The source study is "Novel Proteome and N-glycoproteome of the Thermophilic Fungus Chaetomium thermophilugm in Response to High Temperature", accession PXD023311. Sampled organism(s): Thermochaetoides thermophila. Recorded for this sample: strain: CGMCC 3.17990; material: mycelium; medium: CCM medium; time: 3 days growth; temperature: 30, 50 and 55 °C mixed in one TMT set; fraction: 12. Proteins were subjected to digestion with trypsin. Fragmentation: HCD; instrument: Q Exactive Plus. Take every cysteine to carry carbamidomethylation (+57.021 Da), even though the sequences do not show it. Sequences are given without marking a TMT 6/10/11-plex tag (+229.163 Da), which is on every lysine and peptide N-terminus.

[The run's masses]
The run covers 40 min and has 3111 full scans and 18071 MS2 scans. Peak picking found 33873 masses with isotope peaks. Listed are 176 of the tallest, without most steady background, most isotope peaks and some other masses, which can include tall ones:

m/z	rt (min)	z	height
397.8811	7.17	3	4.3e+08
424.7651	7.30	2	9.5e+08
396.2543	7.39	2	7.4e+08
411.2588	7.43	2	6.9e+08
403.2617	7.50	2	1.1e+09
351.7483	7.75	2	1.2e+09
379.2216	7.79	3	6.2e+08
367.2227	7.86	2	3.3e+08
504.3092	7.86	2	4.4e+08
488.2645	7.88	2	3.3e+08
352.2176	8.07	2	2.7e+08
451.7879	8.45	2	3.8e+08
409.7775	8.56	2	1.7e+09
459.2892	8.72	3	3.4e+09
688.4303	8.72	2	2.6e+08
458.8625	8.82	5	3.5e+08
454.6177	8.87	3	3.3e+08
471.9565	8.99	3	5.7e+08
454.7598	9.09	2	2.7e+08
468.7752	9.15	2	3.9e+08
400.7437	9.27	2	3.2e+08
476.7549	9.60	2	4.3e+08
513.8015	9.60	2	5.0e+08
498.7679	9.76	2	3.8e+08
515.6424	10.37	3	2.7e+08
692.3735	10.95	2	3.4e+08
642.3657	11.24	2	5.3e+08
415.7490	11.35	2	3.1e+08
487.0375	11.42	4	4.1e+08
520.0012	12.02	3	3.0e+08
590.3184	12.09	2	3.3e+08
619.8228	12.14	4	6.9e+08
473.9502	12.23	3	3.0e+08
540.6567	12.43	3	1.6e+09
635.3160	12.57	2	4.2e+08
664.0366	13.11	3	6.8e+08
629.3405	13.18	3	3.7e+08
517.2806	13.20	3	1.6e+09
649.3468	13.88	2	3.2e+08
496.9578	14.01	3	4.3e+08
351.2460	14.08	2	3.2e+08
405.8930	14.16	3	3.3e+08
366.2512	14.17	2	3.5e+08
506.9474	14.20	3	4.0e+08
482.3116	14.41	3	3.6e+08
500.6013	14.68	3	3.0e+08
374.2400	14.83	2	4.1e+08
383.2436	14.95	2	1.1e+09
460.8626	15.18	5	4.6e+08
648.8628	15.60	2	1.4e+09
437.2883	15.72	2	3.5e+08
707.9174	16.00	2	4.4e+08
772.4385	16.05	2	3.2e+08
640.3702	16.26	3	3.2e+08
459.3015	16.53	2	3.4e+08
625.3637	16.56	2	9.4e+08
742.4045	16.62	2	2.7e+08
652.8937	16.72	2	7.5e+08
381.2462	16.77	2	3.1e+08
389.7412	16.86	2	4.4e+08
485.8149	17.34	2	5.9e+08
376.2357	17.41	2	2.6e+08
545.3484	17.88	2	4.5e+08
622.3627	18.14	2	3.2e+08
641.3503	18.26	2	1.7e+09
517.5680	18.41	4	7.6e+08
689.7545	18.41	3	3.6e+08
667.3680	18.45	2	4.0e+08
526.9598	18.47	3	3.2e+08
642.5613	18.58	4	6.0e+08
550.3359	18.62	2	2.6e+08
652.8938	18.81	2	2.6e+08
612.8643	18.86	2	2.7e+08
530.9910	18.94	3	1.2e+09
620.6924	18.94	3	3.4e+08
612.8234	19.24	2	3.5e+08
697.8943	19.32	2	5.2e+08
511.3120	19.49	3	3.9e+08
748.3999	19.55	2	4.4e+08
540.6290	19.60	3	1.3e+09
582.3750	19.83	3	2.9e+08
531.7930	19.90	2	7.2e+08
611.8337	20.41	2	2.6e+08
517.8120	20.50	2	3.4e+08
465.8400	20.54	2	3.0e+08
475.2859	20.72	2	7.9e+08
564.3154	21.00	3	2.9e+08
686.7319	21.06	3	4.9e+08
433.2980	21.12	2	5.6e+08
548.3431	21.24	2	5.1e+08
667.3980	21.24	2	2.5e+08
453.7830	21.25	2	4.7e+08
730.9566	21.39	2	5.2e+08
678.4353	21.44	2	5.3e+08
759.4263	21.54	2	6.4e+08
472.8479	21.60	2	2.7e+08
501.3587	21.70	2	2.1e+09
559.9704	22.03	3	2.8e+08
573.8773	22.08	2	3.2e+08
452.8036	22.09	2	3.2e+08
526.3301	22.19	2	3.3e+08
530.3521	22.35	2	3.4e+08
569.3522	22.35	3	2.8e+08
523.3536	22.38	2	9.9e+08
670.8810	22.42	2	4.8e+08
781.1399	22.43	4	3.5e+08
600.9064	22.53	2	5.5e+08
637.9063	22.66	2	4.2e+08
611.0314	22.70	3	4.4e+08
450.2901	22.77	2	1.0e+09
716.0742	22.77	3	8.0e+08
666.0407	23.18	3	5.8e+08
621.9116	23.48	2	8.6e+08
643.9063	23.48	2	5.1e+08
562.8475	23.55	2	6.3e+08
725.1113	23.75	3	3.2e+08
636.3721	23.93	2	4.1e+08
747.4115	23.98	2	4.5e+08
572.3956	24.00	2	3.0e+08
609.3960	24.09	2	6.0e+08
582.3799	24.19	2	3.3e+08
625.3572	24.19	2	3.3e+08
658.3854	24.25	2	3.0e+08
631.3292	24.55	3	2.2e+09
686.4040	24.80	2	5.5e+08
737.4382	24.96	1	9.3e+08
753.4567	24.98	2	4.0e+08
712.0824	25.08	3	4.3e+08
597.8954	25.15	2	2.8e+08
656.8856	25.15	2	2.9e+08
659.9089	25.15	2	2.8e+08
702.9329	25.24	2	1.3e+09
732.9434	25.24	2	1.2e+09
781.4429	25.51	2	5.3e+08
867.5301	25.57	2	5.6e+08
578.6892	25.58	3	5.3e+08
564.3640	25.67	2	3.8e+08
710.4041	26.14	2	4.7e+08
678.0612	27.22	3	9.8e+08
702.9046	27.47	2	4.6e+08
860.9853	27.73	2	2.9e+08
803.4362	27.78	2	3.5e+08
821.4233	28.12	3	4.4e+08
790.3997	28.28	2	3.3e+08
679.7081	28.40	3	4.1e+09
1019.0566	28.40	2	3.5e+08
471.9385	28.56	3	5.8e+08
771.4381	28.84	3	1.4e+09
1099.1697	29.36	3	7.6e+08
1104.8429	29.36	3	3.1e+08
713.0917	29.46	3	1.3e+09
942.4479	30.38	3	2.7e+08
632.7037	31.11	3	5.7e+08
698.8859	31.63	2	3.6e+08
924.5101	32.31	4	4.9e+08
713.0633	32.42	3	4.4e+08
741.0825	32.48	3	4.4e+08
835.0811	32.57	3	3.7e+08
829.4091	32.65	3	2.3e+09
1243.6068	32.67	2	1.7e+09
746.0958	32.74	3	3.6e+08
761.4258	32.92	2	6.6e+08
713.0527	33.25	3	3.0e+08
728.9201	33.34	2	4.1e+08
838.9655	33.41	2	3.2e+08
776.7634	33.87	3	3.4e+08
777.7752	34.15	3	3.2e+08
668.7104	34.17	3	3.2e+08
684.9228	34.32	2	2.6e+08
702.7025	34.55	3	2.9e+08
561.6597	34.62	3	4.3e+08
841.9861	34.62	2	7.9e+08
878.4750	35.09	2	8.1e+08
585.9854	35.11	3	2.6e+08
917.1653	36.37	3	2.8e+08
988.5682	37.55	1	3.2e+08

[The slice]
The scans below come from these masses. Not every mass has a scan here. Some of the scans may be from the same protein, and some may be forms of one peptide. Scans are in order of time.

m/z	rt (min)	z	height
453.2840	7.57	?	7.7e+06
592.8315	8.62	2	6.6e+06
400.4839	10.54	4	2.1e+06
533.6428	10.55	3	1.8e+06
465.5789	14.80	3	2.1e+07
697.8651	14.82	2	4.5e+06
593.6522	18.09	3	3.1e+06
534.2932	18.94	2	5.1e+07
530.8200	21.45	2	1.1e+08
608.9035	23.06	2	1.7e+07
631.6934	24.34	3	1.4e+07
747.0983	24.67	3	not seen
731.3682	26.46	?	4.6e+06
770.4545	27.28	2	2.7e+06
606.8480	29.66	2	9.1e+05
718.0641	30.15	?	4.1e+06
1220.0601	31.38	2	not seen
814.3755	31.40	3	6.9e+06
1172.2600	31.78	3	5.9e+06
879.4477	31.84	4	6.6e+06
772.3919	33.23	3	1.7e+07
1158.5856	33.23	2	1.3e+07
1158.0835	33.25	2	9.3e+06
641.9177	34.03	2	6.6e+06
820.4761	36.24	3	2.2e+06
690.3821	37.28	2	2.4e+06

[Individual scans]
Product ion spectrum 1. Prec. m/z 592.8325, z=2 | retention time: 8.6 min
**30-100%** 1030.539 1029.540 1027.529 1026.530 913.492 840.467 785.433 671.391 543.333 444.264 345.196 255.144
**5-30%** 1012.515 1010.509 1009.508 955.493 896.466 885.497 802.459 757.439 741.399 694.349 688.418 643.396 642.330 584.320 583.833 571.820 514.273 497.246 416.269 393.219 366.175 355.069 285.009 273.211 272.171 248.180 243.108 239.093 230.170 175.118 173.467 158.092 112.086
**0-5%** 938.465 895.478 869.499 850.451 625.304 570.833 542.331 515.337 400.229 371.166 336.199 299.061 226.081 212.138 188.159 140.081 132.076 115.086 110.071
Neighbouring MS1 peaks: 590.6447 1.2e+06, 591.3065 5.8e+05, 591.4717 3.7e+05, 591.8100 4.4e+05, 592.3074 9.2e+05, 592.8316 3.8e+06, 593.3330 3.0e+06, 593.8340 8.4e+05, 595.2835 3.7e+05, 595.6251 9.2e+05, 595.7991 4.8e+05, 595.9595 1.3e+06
Peptide call: DVVQNQPR
Match probability: 0.99
Other candidates: none
Protein: Glutamine amidotransferase domain-containing protein (CTHT_0035590, G0S6Z5, Chaetomium thermophilum)
Explained peaks: y1 at 175.118; y2 at 272.171; y3 at 400.229; y4 at 514.273; y5 at 642.330; y6 at 741.399; y7 at 840.467; b1 at 345.196; b2 at 444.264; b3 at 543.333; b4 at 671.391; b5 at 785.433; b6 at 913.492; y1-NH3 at 158.092; y2-NH3 at 255.144; y4-NH3 at 497.246; y5-NH3 at 625.304; b6-H2O at 895.478; b6-NH3 at 896.466; a2 at 416.269; a3 at 515.337; a4 at 643.396; a5 at 757.439; a6 at 885.497; precursor-NH3²⁺ at 584.320; QN internal at 243.108; QNQ internal at 371.166; imm R-NH3 at 112.086; whole tag at 230.170

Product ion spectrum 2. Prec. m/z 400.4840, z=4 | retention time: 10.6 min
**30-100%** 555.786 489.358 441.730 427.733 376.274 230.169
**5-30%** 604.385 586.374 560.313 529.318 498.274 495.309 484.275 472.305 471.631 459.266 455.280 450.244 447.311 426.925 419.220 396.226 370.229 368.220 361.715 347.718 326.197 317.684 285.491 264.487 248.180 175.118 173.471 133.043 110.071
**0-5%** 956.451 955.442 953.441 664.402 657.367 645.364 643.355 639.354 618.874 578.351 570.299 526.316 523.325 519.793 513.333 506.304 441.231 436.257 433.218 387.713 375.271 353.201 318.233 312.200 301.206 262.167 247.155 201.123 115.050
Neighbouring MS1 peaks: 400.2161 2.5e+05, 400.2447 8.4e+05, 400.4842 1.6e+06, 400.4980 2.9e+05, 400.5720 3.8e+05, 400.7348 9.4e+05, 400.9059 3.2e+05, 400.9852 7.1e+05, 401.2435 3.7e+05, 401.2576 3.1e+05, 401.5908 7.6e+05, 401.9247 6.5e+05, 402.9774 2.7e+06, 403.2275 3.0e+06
Peptide call: RHQACIDLK
Match probability: 0.99
Other candidates: none
Protein: DNA damage-inducible protein 1 (CTHT_0029630, G0S8E8, Chaetomium thermophilum)
Explained peaks: y1 at 376.274; y2 at 489.358; y3 at 604.385; b2 at 523.325; b2²⁺ at 262.167; b3²⁺ at 326.197; b4²⁺ at 361.715; b5²⁺ at 441.730; b6²⁺ at 498.274; b7²⁺ at 555.786; y3-H2O at 586.374; b2-NH3 at 506.304; b3-NH3²⁺ at 317.684; b4-NH3²⁺ at 353.201; b5-NH3²⁺ at 433.218; precursor-NH3⁴⁺ at 396.226; imm H at 110.071; imm C(cam) at 133.043; whole tag at 230.169

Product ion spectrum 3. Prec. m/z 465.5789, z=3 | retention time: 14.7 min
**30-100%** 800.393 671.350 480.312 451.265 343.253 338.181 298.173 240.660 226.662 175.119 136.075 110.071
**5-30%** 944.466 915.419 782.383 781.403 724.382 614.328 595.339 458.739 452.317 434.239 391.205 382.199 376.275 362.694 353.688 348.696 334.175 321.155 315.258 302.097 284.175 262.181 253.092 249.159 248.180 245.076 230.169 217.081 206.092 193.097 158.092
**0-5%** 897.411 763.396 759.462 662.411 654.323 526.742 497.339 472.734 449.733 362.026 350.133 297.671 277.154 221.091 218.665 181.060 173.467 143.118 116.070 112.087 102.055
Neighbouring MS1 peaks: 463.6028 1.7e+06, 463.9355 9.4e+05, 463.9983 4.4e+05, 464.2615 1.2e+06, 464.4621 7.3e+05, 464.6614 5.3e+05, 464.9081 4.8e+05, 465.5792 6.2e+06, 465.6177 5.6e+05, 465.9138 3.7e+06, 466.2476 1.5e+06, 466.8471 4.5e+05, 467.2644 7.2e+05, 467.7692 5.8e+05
Peptide call: LHDEGYIYR
Match probability: 0.99
Other candidates: none
Protein: Valine--tRNA ligase, mitochondrial (CTHT_0011860, G0S102, Chaetomium thermophilum)
Explained peaks: y1 at 175.119; y2 at 338.181; y3 at 451.265; y4 at 614.328; y5 at 671.350; y6 at 800.393; y7 at 915.419; y8²⁺ at 526.742; b1 at 343.253; b2 at 480.312; b2²⁺ at 240.660; b3 at 595.339; b3²⁺ at 298.173; b4 at 724.382; b4²⁺ at 362.694; b5 at 781.403; b5²⁺ at 391.205; b6 at 944.466; b6²⁺ at 472.734; y1-NH3 at 158.092; y2-NH3 at 321.155; y3-NH3 at 434.239; y5-NH3 at 654.323; y6-H2O at 782.383; y7-H2O at 897.411; b4-H2O²⁺ at 353.688; b5-H2O at 763.396; b5-H2O²⁺ at 382.199; a1 at 315.258; a2 at 452.317; GY-CO internal at 193.097; DE-CO internal at 217.081; GY internal at 221.091; DE internal at 245.076; YI-CO internal at 249.159; HD internal at 253.092; YI internal at 277.154; DEG internal at 302.097; GYI internal at 334.175; EGY internal at 350.133; imm E at 102.055; imm H at 110.071; imm R-NH3 at 112.087; imm Y at 136.075; whole tag at 230.169

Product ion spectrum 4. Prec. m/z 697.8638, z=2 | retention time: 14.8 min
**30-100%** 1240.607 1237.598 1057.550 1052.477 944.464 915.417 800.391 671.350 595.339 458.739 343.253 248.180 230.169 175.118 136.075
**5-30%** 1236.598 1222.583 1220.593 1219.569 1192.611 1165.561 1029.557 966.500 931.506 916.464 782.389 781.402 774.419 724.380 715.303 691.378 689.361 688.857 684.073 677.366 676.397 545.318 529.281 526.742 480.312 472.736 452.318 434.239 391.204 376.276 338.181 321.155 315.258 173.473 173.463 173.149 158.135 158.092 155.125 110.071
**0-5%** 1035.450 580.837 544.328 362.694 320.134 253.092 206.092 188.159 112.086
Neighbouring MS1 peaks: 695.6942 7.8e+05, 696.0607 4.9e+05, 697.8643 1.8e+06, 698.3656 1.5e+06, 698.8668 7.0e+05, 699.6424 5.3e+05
The same neutral mass as scan 3, at another charge and at about the same time. Recurring here: that scan's b6, b6²⁺, y1, y2, y5, y6, y7 and y8²⁺.
Peptide call: LHDEGYIYR
Match probability: 0.99
Other candidates: none
Protein: Valine--tRNA ligase, mitochondrial (CTHT_0011860, G0S102, Chaetomium thermophilum)
Explained peaks: y1 at 175.118; y2 at 338.181; y5 at 671.350; y6 at 800.391; y7 at 915.417; y8 at 1052.477; y8²⁺ at 526.742; b1 at 343.253; b2 at 480.312; b3 at 595.339; b4 at 724.380; b4²⁺ at 362.694; b5 at 781.402; b5²⁺ at 391.204; b6 at 944.464; b6²⁺ at 472.736; b7 at 1057.550; b7²⁺ at 529.281; y1-NH3 at 158.092; y2-NH3 at 321.155; y3-NH3 at 434.239; y8-NH3 at 1035.450; a1 at 315.258; a2 at 452.318; a6 at 916.464; a7 at 1029.557; precursor-H2O²⁺ at 688.857; HD internal at 253.092; imm H at 110.071; imm R-NH3 at 112.086; imm Y at 136.075; whole tag at 230.169; precursor-H2O²⁺ iso1 at 689.361

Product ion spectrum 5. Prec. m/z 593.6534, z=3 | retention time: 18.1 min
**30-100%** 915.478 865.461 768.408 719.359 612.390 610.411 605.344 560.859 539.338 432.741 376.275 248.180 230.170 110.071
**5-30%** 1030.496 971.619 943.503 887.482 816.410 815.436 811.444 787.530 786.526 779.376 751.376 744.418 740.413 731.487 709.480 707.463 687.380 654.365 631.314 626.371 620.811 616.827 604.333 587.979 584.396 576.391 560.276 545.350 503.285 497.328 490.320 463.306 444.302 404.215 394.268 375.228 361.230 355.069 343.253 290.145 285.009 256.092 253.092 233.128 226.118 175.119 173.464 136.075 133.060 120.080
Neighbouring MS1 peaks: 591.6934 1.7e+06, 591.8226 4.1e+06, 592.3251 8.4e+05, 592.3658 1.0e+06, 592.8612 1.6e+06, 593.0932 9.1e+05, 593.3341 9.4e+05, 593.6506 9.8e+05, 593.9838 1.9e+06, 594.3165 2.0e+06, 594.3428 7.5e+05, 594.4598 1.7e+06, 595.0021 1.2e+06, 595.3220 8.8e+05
Peptide call: LTPAHDFNDYK
Match probability: 0.99
Other candidates: none
Protein: Valine--tRNA ligase, mitochondrial (CTHT_0011860, G0S102, Chaetomium thermophilum)
Explained peaks: y1 at 376.275; y2 at 539.338; y3 at 654.365; y4 at 768.408; y5 at 915.478; y6 at 1030.496; b1 at 343.253; b2 at 444.302; b4 at 612.390; b5²⁺ at 375.228; b6²⁺ at 432.741; b9²⁺ at 620.811; y4-NH3 at 751.376; a4 at 584.396; precursor-NH3³⁺ at 587.979; imm H at 110.071; imm F at 120.080; imm Y at 136.075; whole tag at 230.170

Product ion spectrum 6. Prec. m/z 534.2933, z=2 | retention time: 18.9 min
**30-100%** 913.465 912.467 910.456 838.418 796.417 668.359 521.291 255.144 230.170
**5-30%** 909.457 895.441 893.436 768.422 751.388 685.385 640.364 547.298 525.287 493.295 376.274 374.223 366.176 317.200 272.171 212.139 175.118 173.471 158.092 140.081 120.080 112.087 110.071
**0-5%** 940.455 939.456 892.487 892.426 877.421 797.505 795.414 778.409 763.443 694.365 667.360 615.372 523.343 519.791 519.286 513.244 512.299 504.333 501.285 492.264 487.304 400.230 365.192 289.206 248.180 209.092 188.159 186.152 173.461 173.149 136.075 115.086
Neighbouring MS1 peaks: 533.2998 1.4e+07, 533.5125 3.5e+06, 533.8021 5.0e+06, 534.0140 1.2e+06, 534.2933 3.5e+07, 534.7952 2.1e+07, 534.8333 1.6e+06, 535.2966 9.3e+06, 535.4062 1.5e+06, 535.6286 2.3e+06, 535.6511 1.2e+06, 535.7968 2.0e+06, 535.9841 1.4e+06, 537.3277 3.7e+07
Peptide call: SGFFQPR
Match probability: 0.99
Other candidates: none
Protein: Valine--tRNA ligase, mitochondrial (CTHT_0011860, G0S102, Chaetomium thermophilum)
Explained peaks: y1 at 175.118; y2 at 272.171; y3 at 400.230; y4 at 547.298; y5 at 694.365; y6 at 751.388; b1 at 317.200; b2 at 374.223; b3 at 521.291; b4 at 668.359; b5 at 796.417; y1-NH3 at 158.092; y2-NH3 at 255.144; b5-H2O at 778.409; a1 at 289.206; a3 at 493.295; a4 at 640.364; a5 at 768.422; precursor-H2O²⁺ at 525.287; imm R-NH3 at 112.087; imm F at 120.080; whole tag at 230.170

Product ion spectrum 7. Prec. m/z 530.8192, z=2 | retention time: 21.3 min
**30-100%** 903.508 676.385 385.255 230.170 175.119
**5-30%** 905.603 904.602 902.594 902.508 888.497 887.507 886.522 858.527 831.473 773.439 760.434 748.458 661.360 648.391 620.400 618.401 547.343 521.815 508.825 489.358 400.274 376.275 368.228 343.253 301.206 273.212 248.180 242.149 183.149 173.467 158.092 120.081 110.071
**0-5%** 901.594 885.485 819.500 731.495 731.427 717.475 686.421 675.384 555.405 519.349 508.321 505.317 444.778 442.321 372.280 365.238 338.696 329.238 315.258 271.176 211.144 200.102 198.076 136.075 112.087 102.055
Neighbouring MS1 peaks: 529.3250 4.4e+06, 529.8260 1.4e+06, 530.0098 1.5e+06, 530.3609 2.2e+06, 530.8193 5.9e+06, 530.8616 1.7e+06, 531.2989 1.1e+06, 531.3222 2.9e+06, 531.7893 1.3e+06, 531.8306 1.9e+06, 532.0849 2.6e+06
Peptide call: AVFEPLR
Match probability: 0.99
Other candidates: none
Protein: Tubulin-specific chaperone A (CTHT_0054210, G0SBN5, Chaetomium thermophilum)
Explained peaks: y1 at 175.119; y3 at 385.255; y5 at 661.360; y6 at 760.434; b1 at 301.206; b2 at 400.274; b3 at 547.343; b4 at 676.385; b5 at 773.439; b6 at 886.522; y1-NH3 at 158.092; y2-NH3 at 271.176; y3-NH3 at 368.228; a1 at 273.212; a2 at 372.280; a3 at 519.349; a4 at 648.391; a6 at 858.527; precursor-H2O²⁺ at 521.815; PL-CO internal at 183.149; PL internal at 211.144; imm E at 102.055; imm R-NH3 at 112.087; imm F at 120.081; whole tag at 230.170

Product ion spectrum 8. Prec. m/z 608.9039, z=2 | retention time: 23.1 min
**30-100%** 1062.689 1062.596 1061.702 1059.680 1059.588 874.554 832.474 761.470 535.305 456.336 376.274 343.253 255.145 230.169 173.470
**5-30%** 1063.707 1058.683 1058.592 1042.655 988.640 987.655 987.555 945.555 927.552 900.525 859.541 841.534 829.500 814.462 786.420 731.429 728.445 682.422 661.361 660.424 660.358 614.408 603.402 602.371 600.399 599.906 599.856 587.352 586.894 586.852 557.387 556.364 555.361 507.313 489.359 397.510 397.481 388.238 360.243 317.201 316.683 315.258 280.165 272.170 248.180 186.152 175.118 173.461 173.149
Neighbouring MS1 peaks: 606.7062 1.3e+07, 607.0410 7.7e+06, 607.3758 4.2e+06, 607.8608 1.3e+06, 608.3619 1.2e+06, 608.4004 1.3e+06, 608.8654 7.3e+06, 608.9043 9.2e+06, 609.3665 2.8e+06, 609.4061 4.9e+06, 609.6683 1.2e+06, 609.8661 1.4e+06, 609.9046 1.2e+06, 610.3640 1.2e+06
Peptide call: LLTGNLK
Match probability: 0.99
Other candidates: none
Protein: Valine--tRNA ligase, mitochondrial (CTHT_0011860, G0S102, Chaetomium thermophilum)
Explained peaks: y1 at 376.274; y2 at 489.359; y3 at 603.402; y4 at 660.424; y5 at 761.470; y6 at 874.554; b1 at 343.253; b2 at 456.336; b3 at 557.387; b4 at 614.408; b5 at 728.445; b6 at 841.534; a1 at 315.258; precursor-H2O²⁺ at 599.906; precursor-NH3²⁺ at 600.399; whole tag at 230.169
Probable second peptide in the scan: SAFPVTIPR (2+), giving y1 at 175.118; y2 at 272.170; b2 at 388.238; b3 at 535.305; y6 at 682.422; b5 at 731.429; b6 at 832.474; y8 at 900.525; b7 at 945.555

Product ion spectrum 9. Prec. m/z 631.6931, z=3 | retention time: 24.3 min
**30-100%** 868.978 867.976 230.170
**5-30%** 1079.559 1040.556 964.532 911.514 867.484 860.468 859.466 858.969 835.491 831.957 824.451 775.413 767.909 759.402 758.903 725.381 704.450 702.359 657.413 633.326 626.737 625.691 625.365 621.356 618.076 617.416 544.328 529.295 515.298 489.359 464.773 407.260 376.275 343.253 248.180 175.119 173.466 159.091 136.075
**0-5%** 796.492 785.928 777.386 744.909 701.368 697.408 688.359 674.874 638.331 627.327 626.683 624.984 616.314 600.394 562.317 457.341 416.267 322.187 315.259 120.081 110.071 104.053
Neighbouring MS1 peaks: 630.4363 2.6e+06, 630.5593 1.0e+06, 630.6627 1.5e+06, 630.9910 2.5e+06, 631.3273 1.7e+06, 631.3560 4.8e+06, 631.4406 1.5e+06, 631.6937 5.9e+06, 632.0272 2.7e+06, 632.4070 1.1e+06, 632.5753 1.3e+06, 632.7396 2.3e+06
Peptide call: LSNIRDEMSQLK isolated at M+1
Match probability: 0.99
Other candidates: none
Protein: Prefoldin subunit 4 (CTHT_0006460, G0RYF0, Chaetomium thermophilum)
Explained peaks: y1 at 376.275; y2 at 489.359; y3 at 617.416; y4 at 704.450; y5 at 835.491; y6 at 964.532; y7 at 1079.559; y9²⁺ at 674.874; y11²⁺ at 775.413; b1 at 343.253; b3 at 544.328; b4 at 657.413; b5²⁺ at 407.260; b6²⁺ at 464.773; b7²⁺ at 529.295; b9²⁺ at 638.331; b10²⁺ at 702.359; b11²⁺ at 758.903; y3-NH3 at 600.394; b5-NH3 at 796.492; b6-NH3 at 911.514; b7-NH3 at 1040.556; a1 at 315.259; imm M at 104.053; whole tag at 230.170; b11²⁺ iso1 at 759.402

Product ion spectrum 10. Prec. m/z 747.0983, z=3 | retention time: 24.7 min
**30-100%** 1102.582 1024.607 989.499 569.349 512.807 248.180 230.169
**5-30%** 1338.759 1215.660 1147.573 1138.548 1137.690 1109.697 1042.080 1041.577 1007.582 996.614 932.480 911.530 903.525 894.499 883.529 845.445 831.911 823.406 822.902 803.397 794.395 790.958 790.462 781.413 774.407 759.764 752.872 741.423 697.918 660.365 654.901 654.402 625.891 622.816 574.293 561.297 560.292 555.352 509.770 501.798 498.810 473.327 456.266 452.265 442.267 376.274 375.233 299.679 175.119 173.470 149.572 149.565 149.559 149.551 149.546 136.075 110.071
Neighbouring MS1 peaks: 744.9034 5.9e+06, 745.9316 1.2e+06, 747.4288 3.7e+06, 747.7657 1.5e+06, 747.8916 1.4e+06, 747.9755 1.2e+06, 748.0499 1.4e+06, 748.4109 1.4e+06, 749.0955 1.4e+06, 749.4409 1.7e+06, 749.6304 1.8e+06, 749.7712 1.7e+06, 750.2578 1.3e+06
Peptide call: GRPGGGSLLILGSANVGESLR
Match probability: 0.90
Other candidates: none
Protein: Glutamine-dependent NAD(+) synthetase (CTHT_0066730, G0SGL2, Chaetomium thermophilum)
Explained peaks: y1 at 175.119; y3 at 375.233; y5 at 561.297; y6 at 660.365; y7 at 774.407; y8 at 845.445; y9 at 932.480; y10 at 989.499; y11 at 1102.582; y12 at 1215.660; b8 at 911.530; b8²⁺ at 456.266; b9 at 1024.607; b9²⁺ at 512.807; b10 at 1137.690; b10²⁺ at 569.349; b11²⁺ at 625.891; b12²⁺ at 654.402; b13²⁺ at 697.918; b15²⁺ at 790.462; b7-NH3 at 781.413; b8-NH3 at 894.499; b9-NH3 at 1007.582; a8 at 883.529; a9 at 996.614; a10 at 1109.697; precursor-NH3³⁺ at 741.423; whole tag at 230.169; b12²⁺ iso1 at 654.901; b15²⁺ iso1 at 790.958

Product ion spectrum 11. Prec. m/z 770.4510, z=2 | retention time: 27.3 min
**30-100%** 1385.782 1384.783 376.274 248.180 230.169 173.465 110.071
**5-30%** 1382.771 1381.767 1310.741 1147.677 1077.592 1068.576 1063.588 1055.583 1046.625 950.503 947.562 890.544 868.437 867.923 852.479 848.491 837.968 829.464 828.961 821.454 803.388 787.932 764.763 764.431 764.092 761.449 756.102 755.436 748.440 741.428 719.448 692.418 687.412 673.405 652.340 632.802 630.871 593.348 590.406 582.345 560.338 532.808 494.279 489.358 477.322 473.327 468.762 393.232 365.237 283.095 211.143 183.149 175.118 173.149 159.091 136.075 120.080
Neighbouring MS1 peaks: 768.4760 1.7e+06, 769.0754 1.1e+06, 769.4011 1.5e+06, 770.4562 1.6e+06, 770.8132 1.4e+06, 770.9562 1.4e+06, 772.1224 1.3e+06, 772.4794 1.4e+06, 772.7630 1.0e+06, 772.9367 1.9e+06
Peptide call: YTVVEELTK
Match probability: 0.99
Other candidates: none
Protein: Valine--tRNA ligase, mitochondrial (CTHT_0011860, G0S102, Chaetomium thermophilum)
Explained peaks: y1 at 376.274; y2 at 477.322; y3 at 590.406; y4 at 719.448; y5 at 848.491; y6 at 947.562; y7 at 1046.625; y8 at 1147.677; b1 at 393.232; b2 at 494.279; b3 at 593.348; b4 at 692.418; b5 at 821.454; b6 at 950.503; b7 at 1063.588; a1 at 365.237; precursor-H2O²⁺ at 761.449; imm Y at 136.075; whole tag at 230.169

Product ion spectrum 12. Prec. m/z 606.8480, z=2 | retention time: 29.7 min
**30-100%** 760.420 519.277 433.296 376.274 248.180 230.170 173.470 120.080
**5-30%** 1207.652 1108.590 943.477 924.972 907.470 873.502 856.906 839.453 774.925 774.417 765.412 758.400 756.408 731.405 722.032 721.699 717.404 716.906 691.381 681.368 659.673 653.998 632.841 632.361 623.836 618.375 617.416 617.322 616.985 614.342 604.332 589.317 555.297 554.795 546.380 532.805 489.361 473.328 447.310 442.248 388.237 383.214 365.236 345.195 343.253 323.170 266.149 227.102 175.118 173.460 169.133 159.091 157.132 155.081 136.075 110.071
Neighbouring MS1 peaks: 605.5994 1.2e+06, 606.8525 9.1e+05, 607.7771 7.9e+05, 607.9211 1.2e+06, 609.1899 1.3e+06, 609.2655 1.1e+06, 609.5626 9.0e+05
Peptide call: none found

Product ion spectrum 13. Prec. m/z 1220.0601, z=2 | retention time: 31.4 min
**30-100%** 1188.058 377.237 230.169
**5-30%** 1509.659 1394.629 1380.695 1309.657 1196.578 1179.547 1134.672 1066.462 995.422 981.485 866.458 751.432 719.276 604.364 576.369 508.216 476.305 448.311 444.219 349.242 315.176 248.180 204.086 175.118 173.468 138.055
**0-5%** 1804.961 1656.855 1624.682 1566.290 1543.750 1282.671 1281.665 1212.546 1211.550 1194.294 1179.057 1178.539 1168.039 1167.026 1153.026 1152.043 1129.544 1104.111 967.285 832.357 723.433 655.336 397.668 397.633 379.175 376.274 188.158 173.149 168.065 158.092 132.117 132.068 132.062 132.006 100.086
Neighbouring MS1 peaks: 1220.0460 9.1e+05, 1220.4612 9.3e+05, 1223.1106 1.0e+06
Peptide call: FVQFDDTNLAYLCDEGM[+15.9949]R
Match probability: 0.99
Other candidates: none
Protein: Cobalamin-independent methionine synthase MetE C-terminal/archaeal domain-containing protein (CTHT_0019270, G0S313, Chaetomium thermophilum)
Explained peaks: y1 at 175.118; y3 at 379.175; y4 at 508.216; b1 at 377.237; b2 at 476.305; b3 at 604.364; b4 at 751.432; b5 at 866.458; b6 at 981.485; b8 at 1196.578; b9 at 1309.657; b10 at 1380.695; b11 at 1543.750; b12 at 1656.855; y1-NH3 at 158.092; y3-CH4SO at 315.176; y4-CH4SO at 444.219; y6-CH4SO at 719.276; y7-CH4SO at 832.357; y8-CH4SO at 995.422; y9-CH4SO at 1066.462; y12-CH4SO at 1394.629; y13-CH4SO at 1509.659; y14-CH4SO at 1624.682; b8-NH3 at 1179.547; a1 at 349.242; a2 at 448.311; a3 at 576.369; a4 at 723.433; a9 at 1281.665; precursor-CH4SO²⁺ at 1188.058; precursor-NH3²⁺ at 1211.550; whole tag at 230.169; a9 iso1 at 1282.671

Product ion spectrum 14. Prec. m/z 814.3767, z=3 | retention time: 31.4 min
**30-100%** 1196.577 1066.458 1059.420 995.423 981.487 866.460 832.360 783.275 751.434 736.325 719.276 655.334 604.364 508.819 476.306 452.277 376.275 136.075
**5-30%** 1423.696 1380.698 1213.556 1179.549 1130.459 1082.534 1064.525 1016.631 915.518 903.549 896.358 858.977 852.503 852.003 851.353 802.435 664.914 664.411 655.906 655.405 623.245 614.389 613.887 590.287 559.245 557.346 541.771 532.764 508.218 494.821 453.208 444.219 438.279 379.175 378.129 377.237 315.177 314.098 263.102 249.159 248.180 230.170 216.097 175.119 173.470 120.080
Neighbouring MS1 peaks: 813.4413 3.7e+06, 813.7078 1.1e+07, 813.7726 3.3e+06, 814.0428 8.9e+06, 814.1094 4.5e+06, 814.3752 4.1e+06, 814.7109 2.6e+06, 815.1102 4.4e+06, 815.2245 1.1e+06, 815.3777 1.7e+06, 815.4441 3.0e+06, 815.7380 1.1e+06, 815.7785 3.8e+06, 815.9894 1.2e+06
Peptide call: FVQFDDTNLAYLCDEGM[+15.9949]R isolated at M+2
Match probability: 0.99
Other candidates: none
Protein: Cobalamin-independent methionine synthase MetE C-terminal/archaeal domain-containing protein (CTHT_0019270, G0S313, Chaetomium thermophilum)
Explained peaks: y1 at 175.119; y3 at 379.175; y4 at 508.218; y5 at 623.245; y6 at 783.275; y7 at 896.358; y8 at 1059.420; y9 at 1130.459; b1 at 377.237; b2 at 476.306; b3 at 604.364; b4 at 751.434; b5 at 866.460; b6 at 981.487; b7 at 1082.534; b8 at 1196.577; b10 at 1380.698; y3-CH4SO at 315.177; y4-CH4SO at 444.219; y5-CH4SO at 559.245; y6-CH4SO at 719.276; y7-CH4SO at 832.360; y8-CH4SO at 995.423; y9-CH4SO at 1066.458; b7-H2O at 1064.525; b8-NH3 at 1179.549; TN internal at 216.097; FD internal at 263.102; FDD internal at 378.129; imm F at 120.080; imm Y at 136.075; whole tag at 230.170

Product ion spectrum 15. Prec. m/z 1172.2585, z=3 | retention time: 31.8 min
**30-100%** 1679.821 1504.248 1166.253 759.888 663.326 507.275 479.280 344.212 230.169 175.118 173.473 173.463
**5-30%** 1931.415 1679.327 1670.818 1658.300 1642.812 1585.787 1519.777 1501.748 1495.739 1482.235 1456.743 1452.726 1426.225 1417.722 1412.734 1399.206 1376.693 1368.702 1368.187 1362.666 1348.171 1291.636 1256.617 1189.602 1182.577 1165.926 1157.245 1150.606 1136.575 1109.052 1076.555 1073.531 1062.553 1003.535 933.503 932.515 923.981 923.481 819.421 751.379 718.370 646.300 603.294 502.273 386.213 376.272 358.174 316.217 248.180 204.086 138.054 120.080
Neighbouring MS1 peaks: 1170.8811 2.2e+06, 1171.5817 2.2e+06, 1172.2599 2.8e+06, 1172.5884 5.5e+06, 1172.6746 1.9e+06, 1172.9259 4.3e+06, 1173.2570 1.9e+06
Peptide call: NYPNTLAFFAGNEVIDRPETTATVPPYMR isolated at M+1
Match probability: 0.99
Other candidates: none
Protein: 1,3-beta-glucanosyltransferase (CTHT_0015980, G0S249, Chaetomium thermophilum)
Explained peaks: y1 at 175.118; y5 at 663.326; y10 at 1136.575; y12 at 1362.666; y13²⁺ at 759.888; y16²⁺ at 923.481; y19²⁺ at 1073.531; y20²⁺ at 1109.052; y21²⁺ at 1182.577; y23²⁺ at 1291.636; y24²⁺ at 1348.171; y27²⁺ at 1504.248; y28²⁺ at 1585.787; b1 at 344.212; b2 at 507.275; b4 at 718.370; b5 at 819.421; b7 at 1003.535; b8 at 1150.606; b10 at 1368.702; b17²⁺ at 1076.555; b19²⁺ at 1189.602; b23²⁺ at 1376.693; b24²⁺ at 1426.225; y5-NH3 at 646.300; y13-NH3 at 1501.748; y13-NH3²⁺ at 751.379; y27-NH3²⁺ at 1495.739; b23-NH3²⁺ at 1368.187; b24-NH3²⁺ at 1417.722; a1 at 316.217; a2 at 479.280; precursor-H2O³⁺ at 1165.926; precursor-NH3³⁺ at 1166.253; PPY internal at 358.174; imm F at 120.080; whole tag at 230.169; y16²⁺ iso1 at 923.981

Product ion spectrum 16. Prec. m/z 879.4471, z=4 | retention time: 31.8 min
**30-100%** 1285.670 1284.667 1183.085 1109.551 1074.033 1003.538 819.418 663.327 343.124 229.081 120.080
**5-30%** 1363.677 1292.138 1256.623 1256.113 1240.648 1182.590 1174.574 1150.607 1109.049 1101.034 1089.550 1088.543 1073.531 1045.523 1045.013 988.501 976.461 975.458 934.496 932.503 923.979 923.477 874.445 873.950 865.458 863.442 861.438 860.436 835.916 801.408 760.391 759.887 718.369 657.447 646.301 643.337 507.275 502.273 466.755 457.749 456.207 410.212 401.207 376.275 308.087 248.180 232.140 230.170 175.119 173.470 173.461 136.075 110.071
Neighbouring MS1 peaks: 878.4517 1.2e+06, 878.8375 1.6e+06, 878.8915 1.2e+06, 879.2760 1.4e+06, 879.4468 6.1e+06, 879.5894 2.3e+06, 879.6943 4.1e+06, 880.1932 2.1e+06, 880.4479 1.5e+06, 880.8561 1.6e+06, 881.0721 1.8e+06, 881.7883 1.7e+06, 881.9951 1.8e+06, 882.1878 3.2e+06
Peptide call: NYPNTLAFFAGNEVIDRPETTATVPPYMR isolated at M+1
Match probability: 0.99
Other candidates: none
Protein: 1,3-beta-glucanosyltransferase (CTHT_0015980, G0S249, Chaetomium thermophilum)
Explained peaks: y1 at 175.119; y5 at 663.327; y7 at 863.442; y13²⁺ at 759.887; y15²⁺ at 873.950; y16²⁺ at 923.477; y18²⁺ at 1045.013; y19²⁺ at 1073.531; y20²⁺ at 1109.049; y21²⁺ at 1182.590; y22²⁺ at 1256.113; b2 at 507.275; b4 at 718.369; b5 at 819.418; b6 at 932.503; b7 at 1003.538; b8 at 1150.607; y5-NH3 at 646.301; b5-H2O at 801.408; imm F at 120.080; imm Y at 136.075; whole tag at 230.170; y13²⁺ iso1 at 760.391; y15²⁺ iso1 at 874.445; y16²⁺ iso1 at 923.979; y18²⁺ iso1 at 1045.523; y19²⁺ iso1 at 1074.033; y20²⁺ iso1 at 1109.551; y21²⁺ iso1 at 1183.085; y22²⁺ iso1 at 1256.623

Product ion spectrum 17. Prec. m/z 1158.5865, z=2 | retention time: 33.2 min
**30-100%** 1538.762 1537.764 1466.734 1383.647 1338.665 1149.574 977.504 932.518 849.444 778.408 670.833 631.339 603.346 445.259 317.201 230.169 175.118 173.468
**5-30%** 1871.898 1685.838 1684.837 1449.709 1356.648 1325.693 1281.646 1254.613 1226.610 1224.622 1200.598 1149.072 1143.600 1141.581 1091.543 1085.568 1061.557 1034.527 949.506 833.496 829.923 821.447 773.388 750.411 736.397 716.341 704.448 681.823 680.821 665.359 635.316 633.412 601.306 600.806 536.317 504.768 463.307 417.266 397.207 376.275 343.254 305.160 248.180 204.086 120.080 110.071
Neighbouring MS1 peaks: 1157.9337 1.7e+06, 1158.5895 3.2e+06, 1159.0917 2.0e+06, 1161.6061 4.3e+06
Peptide call: SQWFAQGGYEPVAETLFR isolated at M+1
Match probability: 0.99
Other candidates: none
Protein: Cobalamin-independent methionine synthase MetE C-terminal/archaeal domain-containing protein (CTHT_0019270, G0S313, Chaetomium thermophilum)
Explained peaks: y1 at 175.118; y4 at 536.317; y5 at 665.359; y6 at 736.397; y8 at 932.518; y9 at 1061.557; y10 at 1224.622; y11 at 1281.646; y12 at 1338.665; y13 at 1466.734; y14 at 1537.764; y15 at 1684.837; b1 at 317.201; b2 at 445.259; b3 at 631.339; b4 at 778.408; b5 at 849.444; b6 at 977.504; b7 at 1034.527; b8 at 1091.543; b9 at 1254.613; b10 at 1383.647; y2-NH3 at 305.160; y13-NH3 at 1449.709; a2 at 417.266; a3 at 603.346; a4 at 750.411; a5 at 821.447; a6 at 949.506; a9 at 1226.610; precursor-H2O²⁺ at 1149.072; precursor-NH3²⁺ at 1149.574; EPVA internal at 397.207; imm F at 120.080; whole tag at 230.169; y14 iso1 at 1538.762; y15 iso1 at 1685.838

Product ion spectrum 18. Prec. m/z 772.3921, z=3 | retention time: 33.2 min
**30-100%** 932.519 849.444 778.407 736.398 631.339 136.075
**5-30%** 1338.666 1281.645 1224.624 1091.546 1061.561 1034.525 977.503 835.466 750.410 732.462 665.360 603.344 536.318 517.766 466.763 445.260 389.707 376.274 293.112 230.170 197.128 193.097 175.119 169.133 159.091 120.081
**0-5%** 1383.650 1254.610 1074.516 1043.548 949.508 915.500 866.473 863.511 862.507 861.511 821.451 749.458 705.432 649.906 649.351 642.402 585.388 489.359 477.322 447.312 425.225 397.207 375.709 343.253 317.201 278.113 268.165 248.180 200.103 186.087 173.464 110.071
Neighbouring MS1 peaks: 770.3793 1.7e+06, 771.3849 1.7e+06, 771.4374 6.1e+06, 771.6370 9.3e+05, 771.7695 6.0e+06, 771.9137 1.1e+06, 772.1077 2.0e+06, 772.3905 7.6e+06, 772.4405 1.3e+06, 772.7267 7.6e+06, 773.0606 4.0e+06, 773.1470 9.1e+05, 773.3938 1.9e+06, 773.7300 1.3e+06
Peptide call: SQWFAQGGYEPVAETLFR
Match probability: 0.99
Other candidates: none
Protein: Cobalamin-independent methionine synthase MetE C-terminal/archaeal domain-containing protein (CTHT_0019270, G0S313, Chaetomium thermophilum)
Explained peaks: y1 at 175.119; y4 at 536.318; y5 at 665.360; y6 at 736.398; y7 at 835.466; y8 at 932.519; y8²⁺ at 466.763; y9 at 1061.561; y10 at 1224.624; y11 at 1281.645; y12 at 1338.666; b1 at 317.201; b2 at 445.260; b3 at 631.339; b4 at 778.407; b5 at 849.444; b6 at 977.503; b7 at 1034.525; b8 at 1091.546; b9 at 1254.610; b10 at 1383.650; y8-NH3 at 915.500; y9-H2O at 1043.548; b8-NH3 at 1074.516; a3 at 603.344; a4 at 750.410; a5 at 821.451; a6 at 949.508; PV-CO internal at 169.133; QG internal at 186.087; PV internal at 197.128; AQ internal at 200.103; PVA internal at 268.165; GGY internal at 278.113; YE internal at 293.112; EPVA internal at 397.207; imm F at 120.081; imm Y at 136.075; imm W at 159.091; whole tag at 230.170

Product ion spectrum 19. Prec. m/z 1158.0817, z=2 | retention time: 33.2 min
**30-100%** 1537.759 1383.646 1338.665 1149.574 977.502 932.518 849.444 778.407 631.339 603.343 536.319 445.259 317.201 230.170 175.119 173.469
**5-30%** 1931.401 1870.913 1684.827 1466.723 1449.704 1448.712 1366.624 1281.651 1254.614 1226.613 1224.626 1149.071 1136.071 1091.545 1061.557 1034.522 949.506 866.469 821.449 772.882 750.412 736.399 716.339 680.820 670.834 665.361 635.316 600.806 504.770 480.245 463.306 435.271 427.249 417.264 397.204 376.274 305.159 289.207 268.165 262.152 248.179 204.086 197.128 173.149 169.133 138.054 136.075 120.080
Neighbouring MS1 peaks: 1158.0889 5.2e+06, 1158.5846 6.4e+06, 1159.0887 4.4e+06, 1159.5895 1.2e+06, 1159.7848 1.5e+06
The same neutral mass as scan 18, at another charge and at about the same time. The peaks in common include that scan's y4, y5, y6, y8, y9, y10, y11 and y12.
Peptide call: SQWFAQGGYEPVAETLFR
Match probability: 0.99
Other candidates: none
Protein: Cobalamin-independent methionine synthase MetE C-terminal/archaeal domain-containing protein (CTHT_0019270, G0S313, Chaetomium thermophilum)
Explained peaks: y1 at 175.119; y3 at 435.271; y4 at 536.319; y5 at 665.361; y6 at 736.399; y8 at 932.518; y9 at 1061.557; y10 at 1224.626; y11 at 1281.651; y12 at 1338.665; y13 at 1466.723; y14 at 1537.759; y15 at 1684.827; y16 at 1870.913; b1 at 317.201; b2 at 445.259; b3 at 631.339; b4 at 778.407; b5 at 849.444; b6 at 977.502; b7 at 1034.522; b8 at 1091.545; b9 at 1254.614; b10 at 1383.646; y2-NH3 at 305.159; y13-H2O at 1448.712; y13-NH3 at 1449.704; b2-H2O at 427.249; b10-NH3 at 1366.624; a1 at 289.207; a2 at 417.264; a3 at 603.343; a4 at 750.412; a5 at 821.449; a6 at 949.506; a9 at 1226.613; precursor-H2O²⁺ at 1149.071; precursor-NH3²⁺ at 1149.574; PV-CO internal at 169.133; PV internal at 197.128; PVA internal at 268.165; EPVA internal at 397.204; imm F at 120.080; imm Y at 136.075; whole tag at 230.170

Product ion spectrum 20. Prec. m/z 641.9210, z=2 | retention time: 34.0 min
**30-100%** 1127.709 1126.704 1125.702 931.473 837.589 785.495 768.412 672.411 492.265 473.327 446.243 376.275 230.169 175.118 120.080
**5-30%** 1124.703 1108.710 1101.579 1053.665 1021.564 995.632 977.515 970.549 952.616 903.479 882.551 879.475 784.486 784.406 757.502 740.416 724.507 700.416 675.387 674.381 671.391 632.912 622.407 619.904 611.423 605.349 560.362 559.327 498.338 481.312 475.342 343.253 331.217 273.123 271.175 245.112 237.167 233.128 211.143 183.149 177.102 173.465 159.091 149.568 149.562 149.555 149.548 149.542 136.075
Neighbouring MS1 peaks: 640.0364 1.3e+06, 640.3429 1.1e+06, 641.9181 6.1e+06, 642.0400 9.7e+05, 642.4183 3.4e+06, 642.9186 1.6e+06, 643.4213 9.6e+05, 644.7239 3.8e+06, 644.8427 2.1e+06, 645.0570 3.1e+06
Peptide call: TDLLLPLLR
Match probability: 0.90
Other candidates: none
Protein: U3 small nucleolar RNA-associated protein 10 (CTHT_0024640, G0S5L1, Chaetomium thermophilum)
Explained peaks: y1 at 175.118; y4 at 498.338; y5 at 611.423; y6 at 724.507; y7 at 837.589; y8 at 952.616; b1 at 331.217; b2 at 446.243; b3 at 559.327; b4 at 672.411; b5 at 785.495; b6 at 882.551; b7 at 995.632; b8 at 1108.710; y2-NH3 at 271.175; y4-NH3 at 481.312; a5 at 757.502; precursor-H2O²⁺ at 632.912; whole tag at 230.169

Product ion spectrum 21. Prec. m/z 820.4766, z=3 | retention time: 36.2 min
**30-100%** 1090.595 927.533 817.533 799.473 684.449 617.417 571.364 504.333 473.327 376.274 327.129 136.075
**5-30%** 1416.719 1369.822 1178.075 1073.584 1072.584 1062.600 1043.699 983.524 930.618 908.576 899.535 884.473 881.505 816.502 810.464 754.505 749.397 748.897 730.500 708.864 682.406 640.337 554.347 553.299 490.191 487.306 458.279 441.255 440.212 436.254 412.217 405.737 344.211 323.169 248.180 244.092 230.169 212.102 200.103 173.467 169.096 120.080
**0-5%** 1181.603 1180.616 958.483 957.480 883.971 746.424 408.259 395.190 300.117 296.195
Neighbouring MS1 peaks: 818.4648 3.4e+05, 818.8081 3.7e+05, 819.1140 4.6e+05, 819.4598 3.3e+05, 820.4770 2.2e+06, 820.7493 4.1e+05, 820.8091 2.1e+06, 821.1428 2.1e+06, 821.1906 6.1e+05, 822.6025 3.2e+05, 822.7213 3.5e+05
Peptide call: DLIIDQYPNDLLSLLQK
Match probability: 0.99
Other candidates: none
Protein: Ribosome assembly protein 4 (CTHT_0055700, G0SC29, Chaetomium thermophilum)
Explained peaks: y1 at 376.274; y2 at 504.333; y3 at 617.417; y4 at 730.500; y5 at 817.533; y6 at 930.618; y7 at 1043.699; y10 at 1369.822; b2 at 458.279; b3 at 571.364; b4 at 684.449; b5 at 799.473; b6 at 927.533; b7 at 1090.595; b10 at 1416.719; y2-NH3 at 487.306; b7-H2O at 1072.584; a6 at 899.535; a7 at 1062.600; PN internal at 212.102; DQ internal at 244.092; PND internal at 327.129; PNDL internal at 440.212; YPND internal at 490.191; PNDLL internal at 553.299; imm Y at 136.075; whole tag at 230.169; b7-H2O iso1 at 1073.584

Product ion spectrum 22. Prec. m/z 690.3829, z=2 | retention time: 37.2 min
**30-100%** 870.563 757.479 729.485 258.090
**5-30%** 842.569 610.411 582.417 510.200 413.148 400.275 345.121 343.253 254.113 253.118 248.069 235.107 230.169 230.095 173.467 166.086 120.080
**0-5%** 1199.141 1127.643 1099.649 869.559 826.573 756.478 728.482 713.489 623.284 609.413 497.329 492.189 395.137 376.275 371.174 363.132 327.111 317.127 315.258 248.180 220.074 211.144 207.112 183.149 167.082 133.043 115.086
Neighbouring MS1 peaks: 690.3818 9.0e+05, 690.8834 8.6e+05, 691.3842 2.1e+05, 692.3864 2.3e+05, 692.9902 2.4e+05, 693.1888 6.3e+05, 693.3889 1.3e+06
Peptide call: IGPLFLPCSF
Match probability: 0.99
Other candidates: none
Protein: DNA damage-inducible protein 1 (CTHT_0029630, G0S8E8, Chaetomium thermophilum)
Explained peaks: y1 at 166.086; y2 at 253.118; y3 at 413.148; y4 at 510.200; y5 at 623.284; b1 at 343.253; b2 at 400.275; b3 at 497.329; b4 at 610.411; b5 at 757.479; b6 at 870.563; b8 at 1127.643; y2-H2O at 235.107; y3-H2O at 395.137; y4-H2O at 492.189; a1 at 315.258; a4 at 582.417; a5 at 729.485; a6 at 842.569; a8 at 1099.649; PL-CO internal at 183.149; PL internal at 211.144; CS-CO internal at 220.074; PC-CO internal at 230.095; CS internal at 248.069; PC internal at 258.090; PCS-H2O internal at 327.111; PCS internal at 345.121; LPC internal at 371.174; imm F at 120.080; imm C(cam) at 133.043; whole tag at 230.169

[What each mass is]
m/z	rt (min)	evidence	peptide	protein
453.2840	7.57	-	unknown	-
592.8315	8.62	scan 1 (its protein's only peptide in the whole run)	DVVQNQPR	Glutamine amidotransferase domain-containing protein (G0S6Z5) (rests on one peptide)
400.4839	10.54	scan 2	RHQACIDLK	DNA damage-inducible protein 1 (G0S8E8)
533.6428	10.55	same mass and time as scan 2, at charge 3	RHQACIDLK	DNA damage-inducible protein 1 (G0S8E8)
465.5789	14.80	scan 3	LHDEGYIYR	Valine--tRNA ligase, mitochondrial (G0S102)
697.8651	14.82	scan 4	LHDEGYIYR	Valine--tRNA ligase, mitochondrial (G0S102)
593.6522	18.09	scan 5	LTPAHDFNDYK	Valine--tRNA ligase, mitochondrial (G0S102)
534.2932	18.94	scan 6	SGFFQPR	Valine--tRNA ligase, mitochondrial (G0S102)
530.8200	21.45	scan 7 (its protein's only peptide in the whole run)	AVFEPLR	Tubulin-specific chaperone A (G0SBN5) (rests on one peptide)
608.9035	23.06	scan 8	LLTGNLK	Valine--tRNA ligase, mitochondrial (G0S102)
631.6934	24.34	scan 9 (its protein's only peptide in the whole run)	LSNIRDEMSQLK isolated at M+1	Prefoldin subunit 4 (G0RYF0) (rests on one peptide)
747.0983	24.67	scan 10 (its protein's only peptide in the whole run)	GRPGGGSLLILGSANVGESLR	Glutamine-dependent NAD(+) synthetase (G0SGL2) (rests on one peptide)
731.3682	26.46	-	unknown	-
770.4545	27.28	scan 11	YTVVEELTK	Valine--tRNA ligase, mitochondrial (G0S102)
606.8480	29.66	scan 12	unknown	-
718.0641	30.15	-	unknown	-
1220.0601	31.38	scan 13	FVQFDDTNLAYLCDEGM[+15.9949]R	Cobalamin-independent methionine synthase MetE C-terminal/archaeal domain-containing protein (G0S313)
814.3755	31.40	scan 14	FVQFDDTNLAYLCDEGM[+15.9949]R isolated at M+2	Cobalamin-independent methionine synthase MetE C-terminal/archaeal domain-containing protein (G0S313)
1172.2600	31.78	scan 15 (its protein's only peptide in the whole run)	NYPNTLAFFAGNEVIDRPETTATVPPYMR isolated at M+1	1,3-beta-glucanosyltransferase (G0S249) (rests on one peptide)
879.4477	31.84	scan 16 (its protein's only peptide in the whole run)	NYPNTLAFFAGNEVIDRPETTATVPPYMR isolated at M+1	1,3-beta-glucanosyltransferase (G0S249) (rests on one peptide)
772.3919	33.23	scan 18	SQWFAQGGYEPVAETLFR	Cobalamin-independent methionine synthase MetE C-terminal/archaeal domain-containing protein (G0S313)
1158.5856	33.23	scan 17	SQWFAQGGYEPVAETLFR isolated at M+1	Cobalamin-independent methionine synthase MetE C-terminal/archaeal domain-containing protein (G0S313)
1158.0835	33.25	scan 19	SQWFAQGGYEPVAETLFR	Cobalamin-independent methionine synthase MetE C-terminal/archaeal domain-containing protein (G0S313)
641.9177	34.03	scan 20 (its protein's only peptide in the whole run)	TDLLLPLLR	U3 small nucleolar RNA-associated protein 10 (G0S5L1) (rests on one peptide)
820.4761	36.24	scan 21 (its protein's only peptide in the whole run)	DLIIDQYPNDLLSLLQK	CTHT_0055700 (rests on one peptide)
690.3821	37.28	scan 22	IGPLFLPCSF	DNA damage-inducible protein 1 (G0S8E8)

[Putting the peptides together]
- Scans 2 and 22: 2 peptides of DNA damage-inducible protein 1 (CTHT_0029630, G0S8E8, Chaetomium thermophilum). These scans cover residues 363-372 and 391-399 of its 507 residues.
- Scans 3, 4, 5, 6, 8 and 11: 5 peptides of Valine--tRNA ligase, mitochondrial (CTHT_0011860, G0S102, Chaetomium thermophilum). These scans cover residues 109-115, 232-240, 360-370, 407-415 and 654-660 of its 1037 residues.
- Scans 13, 14, 17, 18 and 19: 2 peptides of Cobalamin-independent methionine synthase MetE C-terminal/archaeal domain-containing protein (CTHT_0019270, G0S313, Chaetomium thermophilum). These scans cover residues 194-211 and 257-274 of its 384 residues.